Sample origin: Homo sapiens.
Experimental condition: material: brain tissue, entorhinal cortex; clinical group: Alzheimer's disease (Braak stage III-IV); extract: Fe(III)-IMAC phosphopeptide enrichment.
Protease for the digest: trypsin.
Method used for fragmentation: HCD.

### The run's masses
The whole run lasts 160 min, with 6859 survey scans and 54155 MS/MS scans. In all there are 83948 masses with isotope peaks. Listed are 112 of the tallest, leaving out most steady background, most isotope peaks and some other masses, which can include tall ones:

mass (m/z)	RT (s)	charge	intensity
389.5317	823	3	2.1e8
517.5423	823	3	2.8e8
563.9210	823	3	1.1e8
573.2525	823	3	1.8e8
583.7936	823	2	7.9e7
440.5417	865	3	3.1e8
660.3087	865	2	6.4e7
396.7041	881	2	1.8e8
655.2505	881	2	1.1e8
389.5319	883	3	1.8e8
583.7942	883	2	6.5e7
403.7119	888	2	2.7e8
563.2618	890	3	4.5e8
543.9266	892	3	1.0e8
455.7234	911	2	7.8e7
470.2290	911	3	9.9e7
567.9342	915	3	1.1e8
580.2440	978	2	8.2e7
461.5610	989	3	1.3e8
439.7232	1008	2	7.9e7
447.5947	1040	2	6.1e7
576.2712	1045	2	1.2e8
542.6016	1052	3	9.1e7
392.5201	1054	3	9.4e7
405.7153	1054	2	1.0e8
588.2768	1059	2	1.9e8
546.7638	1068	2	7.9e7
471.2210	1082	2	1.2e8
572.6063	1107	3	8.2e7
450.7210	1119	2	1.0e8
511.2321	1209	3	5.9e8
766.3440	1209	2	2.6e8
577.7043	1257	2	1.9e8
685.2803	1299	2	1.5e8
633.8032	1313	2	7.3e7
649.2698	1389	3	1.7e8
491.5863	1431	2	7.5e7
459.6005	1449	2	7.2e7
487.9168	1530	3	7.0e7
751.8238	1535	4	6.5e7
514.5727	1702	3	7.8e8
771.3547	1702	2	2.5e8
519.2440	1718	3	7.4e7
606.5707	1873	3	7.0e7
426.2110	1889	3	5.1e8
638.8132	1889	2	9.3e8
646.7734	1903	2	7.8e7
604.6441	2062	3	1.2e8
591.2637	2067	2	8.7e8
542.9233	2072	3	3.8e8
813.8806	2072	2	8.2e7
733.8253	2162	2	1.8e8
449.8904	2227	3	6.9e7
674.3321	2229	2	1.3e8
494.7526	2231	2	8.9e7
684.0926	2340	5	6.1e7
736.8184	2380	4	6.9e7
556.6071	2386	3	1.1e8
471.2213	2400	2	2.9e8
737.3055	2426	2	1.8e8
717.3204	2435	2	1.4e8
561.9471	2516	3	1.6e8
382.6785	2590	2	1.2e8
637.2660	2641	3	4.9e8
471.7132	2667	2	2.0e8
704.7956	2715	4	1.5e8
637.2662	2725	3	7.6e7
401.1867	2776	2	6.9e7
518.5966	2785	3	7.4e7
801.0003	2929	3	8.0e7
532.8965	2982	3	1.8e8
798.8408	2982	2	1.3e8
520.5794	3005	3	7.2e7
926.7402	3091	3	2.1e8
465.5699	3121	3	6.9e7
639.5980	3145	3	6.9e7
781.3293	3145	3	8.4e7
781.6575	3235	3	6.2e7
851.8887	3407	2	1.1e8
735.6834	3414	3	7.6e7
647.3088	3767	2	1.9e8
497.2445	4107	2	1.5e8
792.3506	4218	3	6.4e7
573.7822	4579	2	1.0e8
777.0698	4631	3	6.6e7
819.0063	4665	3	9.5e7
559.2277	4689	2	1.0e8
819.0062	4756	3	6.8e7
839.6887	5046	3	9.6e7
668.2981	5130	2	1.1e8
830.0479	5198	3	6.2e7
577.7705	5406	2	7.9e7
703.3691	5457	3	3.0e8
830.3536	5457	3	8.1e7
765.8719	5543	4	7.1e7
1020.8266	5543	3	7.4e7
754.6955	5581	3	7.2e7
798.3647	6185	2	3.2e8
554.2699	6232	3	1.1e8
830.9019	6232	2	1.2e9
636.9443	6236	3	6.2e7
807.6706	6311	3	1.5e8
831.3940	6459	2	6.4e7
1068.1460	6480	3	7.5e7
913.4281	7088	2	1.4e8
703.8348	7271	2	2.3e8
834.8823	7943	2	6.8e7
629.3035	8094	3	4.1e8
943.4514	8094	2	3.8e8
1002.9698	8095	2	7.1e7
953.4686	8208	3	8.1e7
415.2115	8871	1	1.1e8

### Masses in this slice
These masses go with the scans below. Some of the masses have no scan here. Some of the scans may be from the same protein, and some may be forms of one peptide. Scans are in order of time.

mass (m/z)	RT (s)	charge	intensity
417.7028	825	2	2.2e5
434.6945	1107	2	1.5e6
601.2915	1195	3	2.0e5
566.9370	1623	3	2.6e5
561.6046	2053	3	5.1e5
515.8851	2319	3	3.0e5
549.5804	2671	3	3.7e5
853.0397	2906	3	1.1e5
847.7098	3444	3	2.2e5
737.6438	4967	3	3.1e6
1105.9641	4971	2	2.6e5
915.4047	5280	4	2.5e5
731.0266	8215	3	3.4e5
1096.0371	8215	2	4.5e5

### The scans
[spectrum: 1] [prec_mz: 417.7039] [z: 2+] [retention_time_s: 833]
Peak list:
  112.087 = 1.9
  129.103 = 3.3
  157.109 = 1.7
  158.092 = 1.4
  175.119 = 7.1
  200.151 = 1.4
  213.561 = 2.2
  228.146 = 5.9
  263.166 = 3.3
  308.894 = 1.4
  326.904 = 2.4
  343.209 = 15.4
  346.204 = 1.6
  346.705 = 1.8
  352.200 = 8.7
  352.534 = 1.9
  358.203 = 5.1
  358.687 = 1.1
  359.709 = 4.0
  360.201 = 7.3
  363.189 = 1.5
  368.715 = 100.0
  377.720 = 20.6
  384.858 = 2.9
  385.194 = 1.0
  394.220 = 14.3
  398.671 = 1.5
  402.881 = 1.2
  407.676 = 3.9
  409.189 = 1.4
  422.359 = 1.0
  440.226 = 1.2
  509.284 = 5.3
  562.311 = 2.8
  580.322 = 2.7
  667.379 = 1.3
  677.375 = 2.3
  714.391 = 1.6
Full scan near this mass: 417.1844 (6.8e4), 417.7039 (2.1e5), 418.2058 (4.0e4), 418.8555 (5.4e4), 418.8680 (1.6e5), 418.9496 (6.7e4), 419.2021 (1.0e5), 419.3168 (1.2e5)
Best match: ARPS[Phospho]PAR - strong, 90%
Source protein: Glutamate receptor ionotropic, kainate 4 (GRIK4, Q16099)
Peaks accounted for:
- 175.12: y1
- 343.21: y3
- 228.15: b2
- 157.11: y1-H2O
- 158.09: y1-NH3
- 509.28: y5-H3PO4
- 394.22: b4-H3PO4
- 562.31: b6-H3PO4
- 200.15: a2
- 368.72: precursor-H3PO4++
- 409.19: precursor-NH3++
- 112.09: imm R-NH3

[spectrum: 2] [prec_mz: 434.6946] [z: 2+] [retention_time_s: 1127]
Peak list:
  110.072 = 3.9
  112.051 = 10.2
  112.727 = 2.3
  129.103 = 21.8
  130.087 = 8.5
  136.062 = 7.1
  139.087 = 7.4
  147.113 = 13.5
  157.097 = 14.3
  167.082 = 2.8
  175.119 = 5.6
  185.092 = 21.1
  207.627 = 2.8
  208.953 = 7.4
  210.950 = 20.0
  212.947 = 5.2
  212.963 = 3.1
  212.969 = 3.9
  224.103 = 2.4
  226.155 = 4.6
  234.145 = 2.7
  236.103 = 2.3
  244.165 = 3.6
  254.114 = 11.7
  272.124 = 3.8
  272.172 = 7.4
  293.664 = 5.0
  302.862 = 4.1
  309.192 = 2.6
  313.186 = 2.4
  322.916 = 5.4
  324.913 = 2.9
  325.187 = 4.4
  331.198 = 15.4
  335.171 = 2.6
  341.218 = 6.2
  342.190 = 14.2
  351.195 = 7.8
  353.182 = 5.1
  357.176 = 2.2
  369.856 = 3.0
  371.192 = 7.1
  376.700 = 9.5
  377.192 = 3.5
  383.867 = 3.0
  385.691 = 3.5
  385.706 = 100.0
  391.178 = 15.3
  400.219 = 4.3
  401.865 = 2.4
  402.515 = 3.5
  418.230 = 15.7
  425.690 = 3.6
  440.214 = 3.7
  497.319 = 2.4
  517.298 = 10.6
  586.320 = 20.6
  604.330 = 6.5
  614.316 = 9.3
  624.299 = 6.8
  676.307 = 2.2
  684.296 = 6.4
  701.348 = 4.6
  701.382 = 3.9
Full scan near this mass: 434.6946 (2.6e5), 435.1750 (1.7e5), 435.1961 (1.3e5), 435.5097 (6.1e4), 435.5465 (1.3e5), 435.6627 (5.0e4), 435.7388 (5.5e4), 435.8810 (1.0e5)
Best match: SPS[Phospho]VSPSK - strong, 95%
Source protein: Syndetin (VPS50, Q96JG6)
Peaks accounted for:
- 147.11: y1
- 234.15: y2
- 331.20: y3
- 418.23: y4
- 517.30: y5
- 684.30: y6
- 391.18: y7++
- 185.09: b2
- 129.10: y1-H2O
- 130.09: y1-NH3
- 313.19: y3-H2O
- 400.22: y4-H2O
- 586.32: y6-H3PO4
- 293.66: y6-H3PO4++
- 342.19: y7-H3PO4++
- 167.08: b2-H2O
- 254.11: b3-H3PO4
- 353.18: b4-H3PO4
- 440.21: b5-H3PO4
- 624.30: b7-H3PO4
- 157.10: a2
- 385.71: precursor-H3PO4++
- 425.69: precursor-H2O++
- 272.12: internal SPS
- 371.19: internal VSPS

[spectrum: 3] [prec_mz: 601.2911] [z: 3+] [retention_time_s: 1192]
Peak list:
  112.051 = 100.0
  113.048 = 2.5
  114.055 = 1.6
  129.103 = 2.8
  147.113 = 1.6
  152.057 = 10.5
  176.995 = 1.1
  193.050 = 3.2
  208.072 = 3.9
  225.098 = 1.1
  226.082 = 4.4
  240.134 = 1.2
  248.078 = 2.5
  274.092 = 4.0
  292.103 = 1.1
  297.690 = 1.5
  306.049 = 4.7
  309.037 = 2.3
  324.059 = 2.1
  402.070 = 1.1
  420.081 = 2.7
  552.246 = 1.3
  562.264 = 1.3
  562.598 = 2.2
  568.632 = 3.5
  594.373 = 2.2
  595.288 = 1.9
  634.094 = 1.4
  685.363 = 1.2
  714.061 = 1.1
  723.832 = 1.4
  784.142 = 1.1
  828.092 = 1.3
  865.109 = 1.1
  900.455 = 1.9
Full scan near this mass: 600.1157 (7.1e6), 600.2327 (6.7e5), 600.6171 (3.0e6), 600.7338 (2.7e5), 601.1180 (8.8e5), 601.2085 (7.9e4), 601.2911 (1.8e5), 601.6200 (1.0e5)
Best match: KTHSS[Phospho]PALSQGHVTGSK - very weak, 35%; else KTHS[Phospho]SPALSQGHVTGSK - very weak, 15%; else KT[Phospho]HSSPALSQGHVTGSK - very weak, 10%
Source protein: PH and SEC7 domain-containing protein 2 (PSD2, Q9BQI7), if the peptide is right
Peaks accounted for, assuming the first:
- 147.11: y1
- 685.36: y7
- 900.46: y9
- 129.10: y1-H2O
- 568.63: precursor-H3PO4+++
- 595.29: precursor-H2O+++

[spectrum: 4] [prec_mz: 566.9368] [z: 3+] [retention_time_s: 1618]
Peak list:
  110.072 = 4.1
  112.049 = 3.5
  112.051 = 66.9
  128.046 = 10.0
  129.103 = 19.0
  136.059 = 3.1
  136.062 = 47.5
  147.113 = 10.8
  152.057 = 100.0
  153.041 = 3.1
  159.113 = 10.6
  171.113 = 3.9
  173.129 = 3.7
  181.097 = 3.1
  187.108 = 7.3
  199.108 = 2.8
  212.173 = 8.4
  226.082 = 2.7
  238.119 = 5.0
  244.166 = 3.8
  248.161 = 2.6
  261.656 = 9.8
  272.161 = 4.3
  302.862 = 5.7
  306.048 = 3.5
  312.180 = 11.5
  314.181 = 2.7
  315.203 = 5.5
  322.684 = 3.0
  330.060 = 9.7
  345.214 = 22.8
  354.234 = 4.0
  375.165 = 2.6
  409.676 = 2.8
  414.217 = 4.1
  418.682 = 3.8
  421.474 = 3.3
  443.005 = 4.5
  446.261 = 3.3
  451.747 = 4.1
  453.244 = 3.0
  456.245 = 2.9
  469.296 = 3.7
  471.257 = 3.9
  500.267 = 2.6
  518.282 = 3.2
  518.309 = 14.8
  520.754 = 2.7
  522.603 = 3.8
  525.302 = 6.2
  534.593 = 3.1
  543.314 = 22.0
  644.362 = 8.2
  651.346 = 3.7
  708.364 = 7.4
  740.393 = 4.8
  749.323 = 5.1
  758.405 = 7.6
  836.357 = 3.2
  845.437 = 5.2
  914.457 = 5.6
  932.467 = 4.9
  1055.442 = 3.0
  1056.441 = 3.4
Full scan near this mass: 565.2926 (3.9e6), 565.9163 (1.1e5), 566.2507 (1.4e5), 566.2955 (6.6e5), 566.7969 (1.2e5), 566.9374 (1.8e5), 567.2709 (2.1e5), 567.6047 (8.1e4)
Best match: KSVSS[Phospho]PTSSNTPTPTK - moderate, 65%; else KSVS[Phospho]SPTSSNTPTPTK - very weak, 30%
Source protein: Cytospin-B (SPECC1, Q5M775)
Peaks accounted for, assuming the first:
- 147.11: y1
- 248.16: y2
- 345.21: y3
- 446.26: y4
- 543.31: y5
- 272.16: y5++
- 644.36: y6
- 322.68: y6++
- 758.41: y7
- 845.44: y8
- 932.47: y9
- 315.20: b3
- 1055.44: b10
- 129.10: y1-H2O
- 525.30: y5-H2O
- 740.39: y7-H2O
- 414.22: y8-H2O++
- 914.46: y9-H2O
- 199.11: b2-NH3
- 471.26: b5-H3PO4
- 749.32: b7-H2O
- 375.17: b7-H2O++
- 836.36: b8-H2O
- 418.68: b8-H2O++
- 1056.44: b10 isotope

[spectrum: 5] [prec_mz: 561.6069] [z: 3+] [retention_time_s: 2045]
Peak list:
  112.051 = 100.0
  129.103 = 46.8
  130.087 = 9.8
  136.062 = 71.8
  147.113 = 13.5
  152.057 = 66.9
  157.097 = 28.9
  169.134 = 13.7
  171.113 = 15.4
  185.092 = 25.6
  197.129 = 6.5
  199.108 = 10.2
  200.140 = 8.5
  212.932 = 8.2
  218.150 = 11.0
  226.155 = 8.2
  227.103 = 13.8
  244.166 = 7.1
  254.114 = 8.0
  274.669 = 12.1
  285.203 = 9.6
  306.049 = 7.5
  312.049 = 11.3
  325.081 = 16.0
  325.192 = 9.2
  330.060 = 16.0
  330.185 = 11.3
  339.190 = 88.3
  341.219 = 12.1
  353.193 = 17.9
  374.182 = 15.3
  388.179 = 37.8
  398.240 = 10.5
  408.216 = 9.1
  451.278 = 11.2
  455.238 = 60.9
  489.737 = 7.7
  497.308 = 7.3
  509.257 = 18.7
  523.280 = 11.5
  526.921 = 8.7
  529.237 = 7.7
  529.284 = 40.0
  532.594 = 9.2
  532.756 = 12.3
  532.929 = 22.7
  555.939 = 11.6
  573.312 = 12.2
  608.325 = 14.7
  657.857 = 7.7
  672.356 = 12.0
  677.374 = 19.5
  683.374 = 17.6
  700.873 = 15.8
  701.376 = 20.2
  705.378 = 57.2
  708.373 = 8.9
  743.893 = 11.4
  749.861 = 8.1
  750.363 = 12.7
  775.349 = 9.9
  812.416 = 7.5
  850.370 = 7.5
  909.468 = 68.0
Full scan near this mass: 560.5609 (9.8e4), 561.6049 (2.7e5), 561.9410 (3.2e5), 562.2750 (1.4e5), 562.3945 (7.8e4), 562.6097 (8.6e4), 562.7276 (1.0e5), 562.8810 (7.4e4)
Best match: SPSVS[Phospho]PSKQPVSTSSK - weak, 55%; else SPS[Phospho]VSPSKQPVSTSSK - very weak, 30%
Source protein: Syndetin (VPS50, Q96JG6)
Peaks accounted for, assuming the first:
- 147.11: y1
- 509.26: y5
- 608.33: y6
- 705.38: y7
- 353.19: y7++
- 573.31: y11++
- 749.86: y14++
- 532.59: y15+++
- 185.09: b2
- 850.37: b8
- 129.10: y1-H2O
- 130.09: y1-NH3
- 408.22: y8-H2O++
- 700.87: y14-H3PO4++
- 254.11: b3-H2O
- 529.24: b10-H2O++
- 157.10: a2
- 701.38: y14-H3PO4++ isotope
- 750.36: y14++ isotope

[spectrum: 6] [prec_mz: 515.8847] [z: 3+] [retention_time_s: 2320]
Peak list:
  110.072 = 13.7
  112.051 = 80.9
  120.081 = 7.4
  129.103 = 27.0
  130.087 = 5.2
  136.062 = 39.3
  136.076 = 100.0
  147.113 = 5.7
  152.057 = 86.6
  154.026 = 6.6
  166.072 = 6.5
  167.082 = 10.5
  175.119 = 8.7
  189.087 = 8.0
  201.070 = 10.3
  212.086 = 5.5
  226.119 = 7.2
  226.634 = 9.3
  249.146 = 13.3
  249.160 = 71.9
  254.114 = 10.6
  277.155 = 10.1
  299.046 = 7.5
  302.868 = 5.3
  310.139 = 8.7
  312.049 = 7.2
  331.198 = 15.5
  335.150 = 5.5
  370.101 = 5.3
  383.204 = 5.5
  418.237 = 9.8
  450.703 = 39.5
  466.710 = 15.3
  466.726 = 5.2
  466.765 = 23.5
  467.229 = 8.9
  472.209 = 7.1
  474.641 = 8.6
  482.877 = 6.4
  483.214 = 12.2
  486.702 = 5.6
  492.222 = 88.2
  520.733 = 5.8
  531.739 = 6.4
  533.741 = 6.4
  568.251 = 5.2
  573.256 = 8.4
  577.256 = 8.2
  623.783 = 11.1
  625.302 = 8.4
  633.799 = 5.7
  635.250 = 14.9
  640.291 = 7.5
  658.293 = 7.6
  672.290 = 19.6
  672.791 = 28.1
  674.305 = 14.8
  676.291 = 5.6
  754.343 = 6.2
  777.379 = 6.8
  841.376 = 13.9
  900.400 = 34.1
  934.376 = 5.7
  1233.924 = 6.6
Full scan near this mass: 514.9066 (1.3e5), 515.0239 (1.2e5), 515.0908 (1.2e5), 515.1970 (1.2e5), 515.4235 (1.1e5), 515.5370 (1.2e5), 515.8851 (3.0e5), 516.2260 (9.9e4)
Best match: YLSTT[Phospho]PETTHC[Carbamidomethyl]R - strong, 90%; else YLS[Phospho]TTPETTHC[Carbamidomethyl]R - very weak, 5%
Source protein: Zinc finger and BTB domain-containing protein 20 (ZBTB20, Q9HC78)
Peaks accounted for, assuming the first:
- 175.12: y1
- 335.15: y2
- 472.21: y3
- 573.26: y4
- 674.31: y5
- 900.40: y7
- 450.70: y7++
- 635.25: y10++
- 277.16: b2
- 492.22: y8-H3PO4++
- 249.16: a2
- 370.10: internal STT[Phospho]
- 110.07: imm H
- 136.08: imm Y

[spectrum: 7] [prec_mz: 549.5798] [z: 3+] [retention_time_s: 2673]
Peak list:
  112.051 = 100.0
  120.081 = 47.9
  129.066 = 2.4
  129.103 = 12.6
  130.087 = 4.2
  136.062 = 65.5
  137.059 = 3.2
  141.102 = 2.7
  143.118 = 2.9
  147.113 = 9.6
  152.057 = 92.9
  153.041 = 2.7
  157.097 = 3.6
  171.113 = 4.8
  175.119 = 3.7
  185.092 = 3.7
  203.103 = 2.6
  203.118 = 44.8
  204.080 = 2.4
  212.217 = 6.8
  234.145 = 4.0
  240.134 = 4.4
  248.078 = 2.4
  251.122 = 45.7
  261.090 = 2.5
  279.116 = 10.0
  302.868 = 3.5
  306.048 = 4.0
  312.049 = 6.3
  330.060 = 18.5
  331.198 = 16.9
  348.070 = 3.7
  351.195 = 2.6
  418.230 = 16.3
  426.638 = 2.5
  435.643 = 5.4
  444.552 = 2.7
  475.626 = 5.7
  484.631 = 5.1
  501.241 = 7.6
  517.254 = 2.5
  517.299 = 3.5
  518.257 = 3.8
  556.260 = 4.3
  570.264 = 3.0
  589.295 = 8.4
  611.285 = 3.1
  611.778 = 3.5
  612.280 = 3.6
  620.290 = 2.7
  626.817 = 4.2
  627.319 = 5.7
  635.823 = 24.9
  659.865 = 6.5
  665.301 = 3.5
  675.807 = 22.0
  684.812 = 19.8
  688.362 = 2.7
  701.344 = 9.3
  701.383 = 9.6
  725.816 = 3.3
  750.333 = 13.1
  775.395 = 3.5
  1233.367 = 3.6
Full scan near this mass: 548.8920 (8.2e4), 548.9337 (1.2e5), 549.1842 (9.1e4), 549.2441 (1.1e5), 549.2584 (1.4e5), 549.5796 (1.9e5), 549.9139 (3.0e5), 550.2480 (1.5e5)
Compared with scan 2, this peptide measures about 778.34 Da heavier. The peaks in common include that scan's y1, y2, y3, y4 and y5.
Best match: FMEQSRS[Phospho]PSVSPSK - moderate, 80%; else FMEQS[Phospho]RSPSVSPSK - very weak, 20%
Source protein: Syndetin (VPS50, Q96JG6)
Peaks accounted for, assuming the first:
- 147.11: y1
- 234.15: y2
- 331.20: y3
- 418.23: y4
- 517.30: y5
- 701.38: y7
- 351.20: y7++
- 556.26: y10++
- 620.29: y11++
- 684.81: y12++
- 750.33: y13++
- 279.12: b2
- 129.10: y1-H2O
- 130.09: y1-NH3
- 157.10: y3-H2O++
- 611.29: y11-H2O++
- 611.78: y11-NH3++
- 635.82: y12-H3PO4++
- 675.81: y12-H2O++
- 701.34: y13-H3PO4++
- 251.12: a2
- 501.24: internal EQSR
- 120.08: imm F
- 612.28: y11-NH3++ isotope

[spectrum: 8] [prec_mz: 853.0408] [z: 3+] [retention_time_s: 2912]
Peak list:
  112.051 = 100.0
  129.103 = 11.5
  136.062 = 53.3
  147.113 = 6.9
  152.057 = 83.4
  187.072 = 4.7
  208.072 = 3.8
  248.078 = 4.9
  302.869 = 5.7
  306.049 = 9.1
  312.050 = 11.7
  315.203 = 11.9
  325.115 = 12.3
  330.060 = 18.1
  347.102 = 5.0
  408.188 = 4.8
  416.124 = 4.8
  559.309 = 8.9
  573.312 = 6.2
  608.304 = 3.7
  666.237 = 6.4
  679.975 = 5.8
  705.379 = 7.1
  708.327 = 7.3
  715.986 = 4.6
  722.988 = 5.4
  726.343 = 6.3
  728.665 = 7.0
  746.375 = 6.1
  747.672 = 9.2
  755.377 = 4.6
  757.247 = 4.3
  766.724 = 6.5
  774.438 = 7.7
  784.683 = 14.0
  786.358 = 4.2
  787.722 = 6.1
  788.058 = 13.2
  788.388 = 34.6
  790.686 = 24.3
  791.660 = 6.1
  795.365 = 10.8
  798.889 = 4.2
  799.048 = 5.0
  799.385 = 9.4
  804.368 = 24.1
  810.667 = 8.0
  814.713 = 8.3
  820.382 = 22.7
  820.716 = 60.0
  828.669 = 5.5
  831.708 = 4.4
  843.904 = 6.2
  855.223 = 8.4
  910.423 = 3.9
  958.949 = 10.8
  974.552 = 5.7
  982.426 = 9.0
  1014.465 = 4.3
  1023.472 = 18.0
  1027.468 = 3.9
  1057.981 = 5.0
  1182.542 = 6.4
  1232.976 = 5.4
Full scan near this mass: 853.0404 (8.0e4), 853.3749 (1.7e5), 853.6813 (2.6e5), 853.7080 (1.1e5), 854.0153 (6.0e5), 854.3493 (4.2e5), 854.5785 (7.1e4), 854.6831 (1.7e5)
Best match: FM[Oxidation]EQSRS[Phospho]PSVS[Phospho]PSKQPVSTSSK - very weak, 25%; else FM[Oxidation]EQS[Phospho]RSPSVS[Phospho]PSKQPVSTSSK - very weak, 10%; else FM[Oxidation]EQSRSPS[Phospho]VS[Phospho]PSKQPVSTSSK - very weak, 5%; else FM[Oxidation]EQSRS[Phospho]PS[Phospho]VSPSKQPVSTSSK - very weak, 5%
Source protein: Syndetin (VPS50, Q96JG6), if the peptide is right
Peaks accounted for, assuming the first:
- 147.11: y1
- 705.38: y7
- 573.31: y11++
- 129.10: y1-H2O
- 820.38: precursor-H3PO4+++
- 831.71: precursor-CH4SO+++
- 820.72: precursor-H3PO4+++ isotope

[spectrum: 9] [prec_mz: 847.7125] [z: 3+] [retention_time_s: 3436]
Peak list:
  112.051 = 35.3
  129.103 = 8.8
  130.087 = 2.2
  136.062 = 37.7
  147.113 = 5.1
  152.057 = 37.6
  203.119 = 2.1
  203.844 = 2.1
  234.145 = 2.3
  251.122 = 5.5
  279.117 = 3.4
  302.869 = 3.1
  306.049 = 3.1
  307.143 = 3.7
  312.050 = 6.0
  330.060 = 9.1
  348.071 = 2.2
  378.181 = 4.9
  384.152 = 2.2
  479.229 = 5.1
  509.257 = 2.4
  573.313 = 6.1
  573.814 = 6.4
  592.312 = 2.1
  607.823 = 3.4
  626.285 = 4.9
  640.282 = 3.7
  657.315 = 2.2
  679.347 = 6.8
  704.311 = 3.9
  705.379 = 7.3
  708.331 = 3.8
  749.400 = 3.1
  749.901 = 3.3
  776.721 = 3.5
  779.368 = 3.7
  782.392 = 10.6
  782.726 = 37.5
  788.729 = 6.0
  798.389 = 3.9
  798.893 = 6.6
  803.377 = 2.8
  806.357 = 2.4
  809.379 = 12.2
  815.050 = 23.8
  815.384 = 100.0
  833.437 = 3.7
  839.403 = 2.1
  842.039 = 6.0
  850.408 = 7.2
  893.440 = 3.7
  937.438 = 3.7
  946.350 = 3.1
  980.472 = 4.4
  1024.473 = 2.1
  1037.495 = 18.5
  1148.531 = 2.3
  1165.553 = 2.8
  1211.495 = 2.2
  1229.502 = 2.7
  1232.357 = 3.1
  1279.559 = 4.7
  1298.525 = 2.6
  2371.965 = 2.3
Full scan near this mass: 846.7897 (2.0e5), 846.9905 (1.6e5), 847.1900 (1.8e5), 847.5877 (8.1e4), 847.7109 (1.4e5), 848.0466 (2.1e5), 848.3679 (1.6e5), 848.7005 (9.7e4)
Best match: FMEQSRS[Phospho]PSVS[Phospho]PSKQPVSTSSK - weak, 60%; else FMEQS[Phospho]RSPSVS[Phospho]PSKQPVSTSSK - very weak, 25%
Source protein: Syndetin (VPS50, Q96JG6)
Peaks accounted for, assuming the first:
- 147.11: y1
- 234.15: y2
- 509.26: y5
- 705.38: y7
- 833.44: y8
- 573.31: y11++
- 798.39: y15++
- 279.12: b2
- 946.35: b7
- 1229.50: b10
- 129.10: y1-H2O
- 130.09: y1-NH3
- 607.82: y12-H3PO4++
- 749.40: y15-H3PO4++
- 1148.53: y21-H3PO4++
- 1211.50: b10-H2O
- 1298.53: b11-H3PO4
- 251.12: a2
- 815.05: precursor-H3PO4+++
- 842.04: precursor-NH3+++
- 573.81: y11++ isotope
- 749.90: y15-H3PO4++ isotope
- 798.89: y15++ isotope

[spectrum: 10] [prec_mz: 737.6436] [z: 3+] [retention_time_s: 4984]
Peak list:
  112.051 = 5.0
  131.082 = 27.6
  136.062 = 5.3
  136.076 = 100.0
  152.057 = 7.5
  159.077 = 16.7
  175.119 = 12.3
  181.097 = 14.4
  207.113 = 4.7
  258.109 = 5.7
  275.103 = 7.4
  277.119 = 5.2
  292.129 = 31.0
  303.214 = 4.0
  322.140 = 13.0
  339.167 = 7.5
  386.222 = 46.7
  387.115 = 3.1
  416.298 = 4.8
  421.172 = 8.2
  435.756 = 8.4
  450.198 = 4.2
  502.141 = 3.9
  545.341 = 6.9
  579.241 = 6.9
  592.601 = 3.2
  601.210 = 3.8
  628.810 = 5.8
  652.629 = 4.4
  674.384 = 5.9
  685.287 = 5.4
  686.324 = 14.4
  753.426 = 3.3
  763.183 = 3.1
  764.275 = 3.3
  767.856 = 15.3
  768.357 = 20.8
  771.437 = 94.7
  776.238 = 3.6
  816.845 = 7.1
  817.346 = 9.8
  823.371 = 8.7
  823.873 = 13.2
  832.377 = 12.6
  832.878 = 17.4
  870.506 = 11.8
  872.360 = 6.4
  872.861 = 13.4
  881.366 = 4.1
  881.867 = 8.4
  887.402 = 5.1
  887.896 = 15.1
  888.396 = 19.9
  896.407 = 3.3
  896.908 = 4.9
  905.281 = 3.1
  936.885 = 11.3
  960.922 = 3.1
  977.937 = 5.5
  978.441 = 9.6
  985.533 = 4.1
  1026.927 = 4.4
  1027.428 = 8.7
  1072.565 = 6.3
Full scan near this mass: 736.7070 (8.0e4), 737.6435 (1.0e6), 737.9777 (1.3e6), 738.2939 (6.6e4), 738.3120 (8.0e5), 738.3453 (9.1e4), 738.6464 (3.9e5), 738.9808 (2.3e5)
Best match: SAYQEYDS[Phospho]DSDVPEELKR - very strong, 98%
Source protein: Syndetin (VPS50, Q96JG6)
Peaks accounted for:
- 175.12: y1
- 303.21: y2
- 416.30: y3
- 545.34: y4
- 674.38: y5
- 771.44: y6
- 386.22: y6++
- 870.51: y7
- 435.76: y7++
- 985.53: y8
- 1072.57: y9
- 816.85: y13++
- 881.37: y14++
- 1026.93: y16++
- 159.08: b2
- 322.14: b3
- 450.20: b4
- 579.24: b5
- 753.43: y6-H2O
- 628.81: y11-H3PO4++
- 686.32: y12-H3PO4++
- 767.86: y13-H3PO4++
- 832.38: y14-H3PO4++
- 872.36: y14-H2O++
- 896.41: y15-H3PO4++
- 936.89: y15-NH3++
- 977.94: y16-H3PO4++
- 131.08: a2
- 258.11: internal QE
- 292.13: internal YQ
- 421.17: internal YQE
- 136.08: imm Y
- 768.36: y13-H3PO4++ isotope
- 817.35: y13++ isotope
- 832.88: y14-H3PO4++ isotope
- 872.86: y14-H2O++ isotope
- 881.87: y14++ isotope
- 896.91: y15-H3PO4++ isotope
- 978.44: y16-H3PO4++ isotope
- 1027.43: y16++ isotope

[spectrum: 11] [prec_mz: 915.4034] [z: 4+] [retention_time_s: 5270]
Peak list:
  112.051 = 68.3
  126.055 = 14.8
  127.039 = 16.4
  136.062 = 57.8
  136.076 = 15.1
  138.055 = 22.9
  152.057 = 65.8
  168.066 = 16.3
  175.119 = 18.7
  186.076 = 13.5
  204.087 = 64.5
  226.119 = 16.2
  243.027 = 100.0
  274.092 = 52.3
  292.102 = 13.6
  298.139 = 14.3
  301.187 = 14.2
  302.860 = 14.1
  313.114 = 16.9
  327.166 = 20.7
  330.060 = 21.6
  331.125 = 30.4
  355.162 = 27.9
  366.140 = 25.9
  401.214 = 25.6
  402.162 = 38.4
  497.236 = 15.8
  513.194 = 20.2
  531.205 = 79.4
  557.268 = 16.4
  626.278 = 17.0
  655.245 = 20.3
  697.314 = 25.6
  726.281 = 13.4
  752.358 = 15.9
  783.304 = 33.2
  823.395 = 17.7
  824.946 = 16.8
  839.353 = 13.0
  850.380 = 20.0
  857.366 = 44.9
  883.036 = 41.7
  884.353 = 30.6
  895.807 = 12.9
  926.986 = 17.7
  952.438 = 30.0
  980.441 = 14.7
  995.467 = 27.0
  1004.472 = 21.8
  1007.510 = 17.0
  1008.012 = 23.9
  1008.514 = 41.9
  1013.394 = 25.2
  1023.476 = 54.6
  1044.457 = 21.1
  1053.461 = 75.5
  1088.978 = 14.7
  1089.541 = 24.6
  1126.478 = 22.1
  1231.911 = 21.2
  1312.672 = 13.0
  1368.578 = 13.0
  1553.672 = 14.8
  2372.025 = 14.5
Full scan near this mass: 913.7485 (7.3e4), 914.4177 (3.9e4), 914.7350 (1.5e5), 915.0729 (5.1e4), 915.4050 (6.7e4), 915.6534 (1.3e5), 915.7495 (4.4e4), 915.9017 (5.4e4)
Best match: DSQAEPTQPEQAAEAPAEGGPQTNQLETGASS[Phospho]PER - moderate, 70%; else DSQAEPTQPEQAAEAPAEGGPQTNQLETGAS[Phospho]SPER - very weak, 20%
Source protein: Zinc finger and BTB domain-containing protein 20 (ZBTB20, Q9HC78)
Peaks accounted for, assuming the first:
- 175.12: y1
- 401.21: y3
- 655.25: y5
- 726.28: y6
- 783.30: y7
- 884.35: y8
- 1013.39: y9
- 1126.48: y10
- 1368.58: y12
- 1053.46: y20++
- 1088.98: y21++
- 331.13: b3
- 402.16: b4
- 531.21: b5
- 857.37: b8
- 1553.67: b15
- 557.27: y5-H3PO4
- 1004.47: y20-H3PO4++
- 1044.46: y20-H2O++
- 313.11: b3-H2O
- 513.19: b5-H2O
- 839.35: b8-H2O
- 298.14: internal AEP
- 327.17: internal PTQ
- 355.16: internal QPE
- 497.24: internal PEQAA
- 626.28: internal PEQAAE

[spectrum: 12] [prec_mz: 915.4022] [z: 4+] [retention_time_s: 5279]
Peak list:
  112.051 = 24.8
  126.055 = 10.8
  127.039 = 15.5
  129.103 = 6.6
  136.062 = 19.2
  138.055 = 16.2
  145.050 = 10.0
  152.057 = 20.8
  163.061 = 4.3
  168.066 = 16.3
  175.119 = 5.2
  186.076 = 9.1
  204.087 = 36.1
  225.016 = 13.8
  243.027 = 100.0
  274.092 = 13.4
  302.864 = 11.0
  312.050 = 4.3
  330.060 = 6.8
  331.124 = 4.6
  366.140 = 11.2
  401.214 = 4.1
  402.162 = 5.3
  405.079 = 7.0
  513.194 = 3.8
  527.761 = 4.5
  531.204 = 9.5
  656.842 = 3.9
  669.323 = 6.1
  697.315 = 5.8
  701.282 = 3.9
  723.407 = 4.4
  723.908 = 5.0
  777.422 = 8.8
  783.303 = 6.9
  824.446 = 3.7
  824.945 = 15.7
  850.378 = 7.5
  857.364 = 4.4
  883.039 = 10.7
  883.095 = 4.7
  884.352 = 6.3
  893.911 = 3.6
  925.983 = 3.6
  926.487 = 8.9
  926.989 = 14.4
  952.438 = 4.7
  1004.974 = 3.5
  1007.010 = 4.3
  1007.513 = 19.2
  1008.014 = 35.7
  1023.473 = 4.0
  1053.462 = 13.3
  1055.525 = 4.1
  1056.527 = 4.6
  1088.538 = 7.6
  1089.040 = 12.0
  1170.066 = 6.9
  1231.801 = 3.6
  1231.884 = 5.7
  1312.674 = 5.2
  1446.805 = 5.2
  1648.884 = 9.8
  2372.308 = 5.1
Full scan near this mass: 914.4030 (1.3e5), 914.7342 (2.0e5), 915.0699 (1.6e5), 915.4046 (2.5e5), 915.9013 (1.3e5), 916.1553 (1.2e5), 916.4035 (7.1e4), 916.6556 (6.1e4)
Best match: DSQAEPTQPEQAAEAPAEGGPQTNQLETGASS[Phospho]PER - moderate, 65%; else DSQAEPTQPEQAAEAPAEGGPQTNQLETGAS[Phospho]SPER - very weak, 25%
Source protein: Zinc finger and BTB domain-containing protein 20 (ZBTB20, Q9HC78)
Peaks accounted for, assuming the first:
- 175.12: y1
- 401.21: y3
- 783.30: y7
- 884.35: y8
- 1053.46: y20++
- 331.12: b3
- 402.16: b4
- 531.20: b5
- 857.36: b8
- 513.19: b5-H2O

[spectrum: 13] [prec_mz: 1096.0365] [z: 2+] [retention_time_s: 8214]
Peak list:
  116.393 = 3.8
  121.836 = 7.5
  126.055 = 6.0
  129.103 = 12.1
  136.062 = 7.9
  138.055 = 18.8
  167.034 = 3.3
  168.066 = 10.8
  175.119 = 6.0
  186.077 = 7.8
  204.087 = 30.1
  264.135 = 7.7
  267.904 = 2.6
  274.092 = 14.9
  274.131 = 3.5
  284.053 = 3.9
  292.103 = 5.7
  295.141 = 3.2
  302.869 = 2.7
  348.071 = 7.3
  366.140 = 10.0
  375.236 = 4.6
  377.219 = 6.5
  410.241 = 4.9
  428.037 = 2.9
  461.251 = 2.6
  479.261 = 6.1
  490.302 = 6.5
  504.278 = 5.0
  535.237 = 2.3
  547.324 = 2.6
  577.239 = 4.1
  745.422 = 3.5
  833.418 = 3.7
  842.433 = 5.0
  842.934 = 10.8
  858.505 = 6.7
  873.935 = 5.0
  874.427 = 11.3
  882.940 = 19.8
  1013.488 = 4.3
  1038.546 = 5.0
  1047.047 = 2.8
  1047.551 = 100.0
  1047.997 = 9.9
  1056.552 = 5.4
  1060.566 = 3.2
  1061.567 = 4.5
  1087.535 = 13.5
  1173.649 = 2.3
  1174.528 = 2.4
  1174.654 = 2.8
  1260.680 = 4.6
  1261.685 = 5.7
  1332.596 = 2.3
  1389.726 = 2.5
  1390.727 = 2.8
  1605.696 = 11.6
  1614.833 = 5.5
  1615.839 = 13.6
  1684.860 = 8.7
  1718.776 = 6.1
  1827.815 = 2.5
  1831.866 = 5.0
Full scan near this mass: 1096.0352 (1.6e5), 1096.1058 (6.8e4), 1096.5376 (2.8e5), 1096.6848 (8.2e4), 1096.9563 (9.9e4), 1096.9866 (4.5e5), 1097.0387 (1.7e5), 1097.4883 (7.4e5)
Best match: [Gln->pyro-Glu]-QGLKS[Phospho]PQESLSDLGAIESLR - very strong, 99%
Source protein: Syndetin (VPS50, Q96JG6)
Peaks accounted for:
- 175.12: y1
- 375.24: y3
- 504.28: y4
- 745.42: y7
- 858.51: y8
- 1060.57: y10
- 1173.65: y11
- 1260.68: y12
- 1389.73: y13
- 1614.83: y15
- 410.24: b4
- 577.24: b5
- 842.43: y16-H3PO4++
- 264.14: b3-H2O
- 479.26: b5-H3PO4
- 833.42: b8-H3PO4
- 1047.05: precursor-H3PO4++
- 1174.65: y11 isotope
- 1261.69: y12 isotope
- 1390.73: y13 isotope

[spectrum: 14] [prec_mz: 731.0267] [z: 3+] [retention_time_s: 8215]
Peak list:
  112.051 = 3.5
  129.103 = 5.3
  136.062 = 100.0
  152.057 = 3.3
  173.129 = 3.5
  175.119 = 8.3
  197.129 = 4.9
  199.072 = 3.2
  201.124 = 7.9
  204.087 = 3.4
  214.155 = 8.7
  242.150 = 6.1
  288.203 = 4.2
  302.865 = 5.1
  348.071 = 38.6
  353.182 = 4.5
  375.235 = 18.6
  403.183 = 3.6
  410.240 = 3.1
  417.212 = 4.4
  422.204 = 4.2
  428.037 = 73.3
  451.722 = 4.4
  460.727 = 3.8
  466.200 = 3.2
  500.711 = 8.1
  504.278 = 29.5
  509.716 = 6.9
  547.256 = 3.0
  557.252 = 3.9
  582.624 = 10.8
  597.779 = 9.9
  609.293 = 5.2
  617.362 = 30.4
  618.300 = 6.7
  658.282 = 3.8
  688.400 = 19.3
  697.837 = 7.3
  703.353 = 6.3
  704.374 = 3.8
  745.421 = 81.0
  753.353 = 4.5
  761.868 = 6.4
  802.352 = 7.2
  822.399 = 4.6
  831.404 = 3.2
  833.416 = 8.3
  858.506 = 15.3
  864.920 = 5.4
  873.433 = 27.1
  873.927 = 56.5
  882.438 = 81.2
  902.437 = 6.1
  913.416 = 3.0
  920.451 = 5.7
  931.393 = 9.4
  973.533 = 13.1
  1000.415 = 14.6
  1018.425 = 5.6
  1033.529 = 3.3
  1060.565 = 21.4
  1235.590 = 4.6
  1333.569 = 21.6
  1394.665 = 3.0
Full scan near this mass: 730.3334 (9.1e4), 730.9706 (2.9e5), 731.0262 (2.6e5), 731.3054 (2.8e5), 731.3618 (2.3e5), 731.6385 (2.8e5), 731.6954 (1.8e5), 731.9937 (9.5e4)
The same neutral mass as scan 13, in a different charge state and at about the same time. Recurring here: that scan's b4, y1, y3, y4, y7, y8 and y10.
Best match: [Gln->pyro-Glu]-QGLKS[Phospho]PQESLSDLGAIESLR - very strong, 99%
Source protein: Syndetin (VPS50, Q96JG6)
Peaks accounted for:
- 175.12: y1
- 288.20: y2
- 375.24: y3
- 504.28: y4
- 617.36: y5
- 688.40: y6
- 745.42: y7
- 858.51: y8
- 973.53: y9
- 1060.57: y10
- 410.24: b4
- 802.35: b7
- 931.39: b8
- 466.20: b8++
- 1018.43: b9
- 509.72: b9++
- 1333.57: b12
- 704.37: b7-H3PO4
- 833.42: b8-H3PO4
- 417.21: b8-H3PO4++
- 920.45: b9-H3PO4
- 1000.42: b9-H2O
- 460.73: b9-H3PO4++
- 500.71: b9-H2O++
- 1033.53: b10-H3PO4
- 557.25: b10-H2O++
- 1235.59: b12-H3PO4
- 618.30: b12-H3PO4++
- 658.28: b12-H2O++
- 703.35: b14-H3PO4++
- 173.13: internal SL-CO
- 201.12: internal SL
- 242.15: internal LGA
- 403.18: internal SLSD

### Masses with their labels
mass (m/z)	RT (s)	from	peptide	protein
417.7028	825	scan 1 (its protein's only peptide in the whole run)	ARPS[Phospho]PAR	GRIK4 (rests on one peptide)
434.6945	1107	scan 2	SPS[Phospho]VSPSK	VPS50
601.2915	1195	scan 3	KTHSS[Phospho]PALSQGHVTGSK (only a guess)	PSD2, if the peptide is right
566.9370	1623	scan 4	KSVSS[Phospho]PTSSNTPTPTK (site uncertain)	SPECC1
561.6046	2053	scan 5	SPSVS[Phospho]PSKQPVSTSSK (site uncertain)	VPS50
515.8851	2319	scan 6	YLSTT[Phospho]PETTHC[Carbamidomethyl]R (site uncertain)	ZBTB20
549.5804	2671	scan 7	FMEQSRS[Phospho]PSVSPSK (site uncertain)	VPS50
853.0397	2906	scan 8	FM[Oxidation]EQSRS[Phospho]PSVS[Phospho]PSKQPVSTSSK (only a guess)	VPS50, if the peptide is right
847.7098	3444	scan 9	FMEQSRS[Phospho]PSVS[Phospho]PSKQPVSTSSK (site uncertain)	VPS50
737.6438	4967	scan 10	SAYQEYDS[Phospho]DSDVPEELKR	VPS50
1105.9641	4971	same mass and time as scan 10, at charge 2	SAYQEYDS[Phospho]DSDVPEELKR	VPS50
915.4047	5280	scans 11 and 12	DSQAEPTQPEQAAEAPAEGGPQTNQLETGASS[Phospho]PER (site uncertain)	ZBTB20
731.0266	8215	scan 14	[Gln->pyro-Glu]-QGLKS[Phospho]PQESLSDLGAIESLR	VPS50
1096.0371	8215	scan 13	[Gln->pyro-Glu]-QGLKS[Phospho]PQESLSDLGAIESLR	VPS50

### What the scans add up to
- Scans 2, 5, 7, 9, 10, 13 and 14: 6 peptides of Syndetin (VPS50, Q96JG6). These scans cover residues 11-30, 488-509 and 552-569 of its 964 residues. Scan 8 may belong here too.
- Scans 6, 11 and 12: 2 peptides of Zinc finger and BTB domain-containing protein 20 (ZBTB20, Q9HC78). These scans cover residues 301-312 and 401-435 of its 741 residues.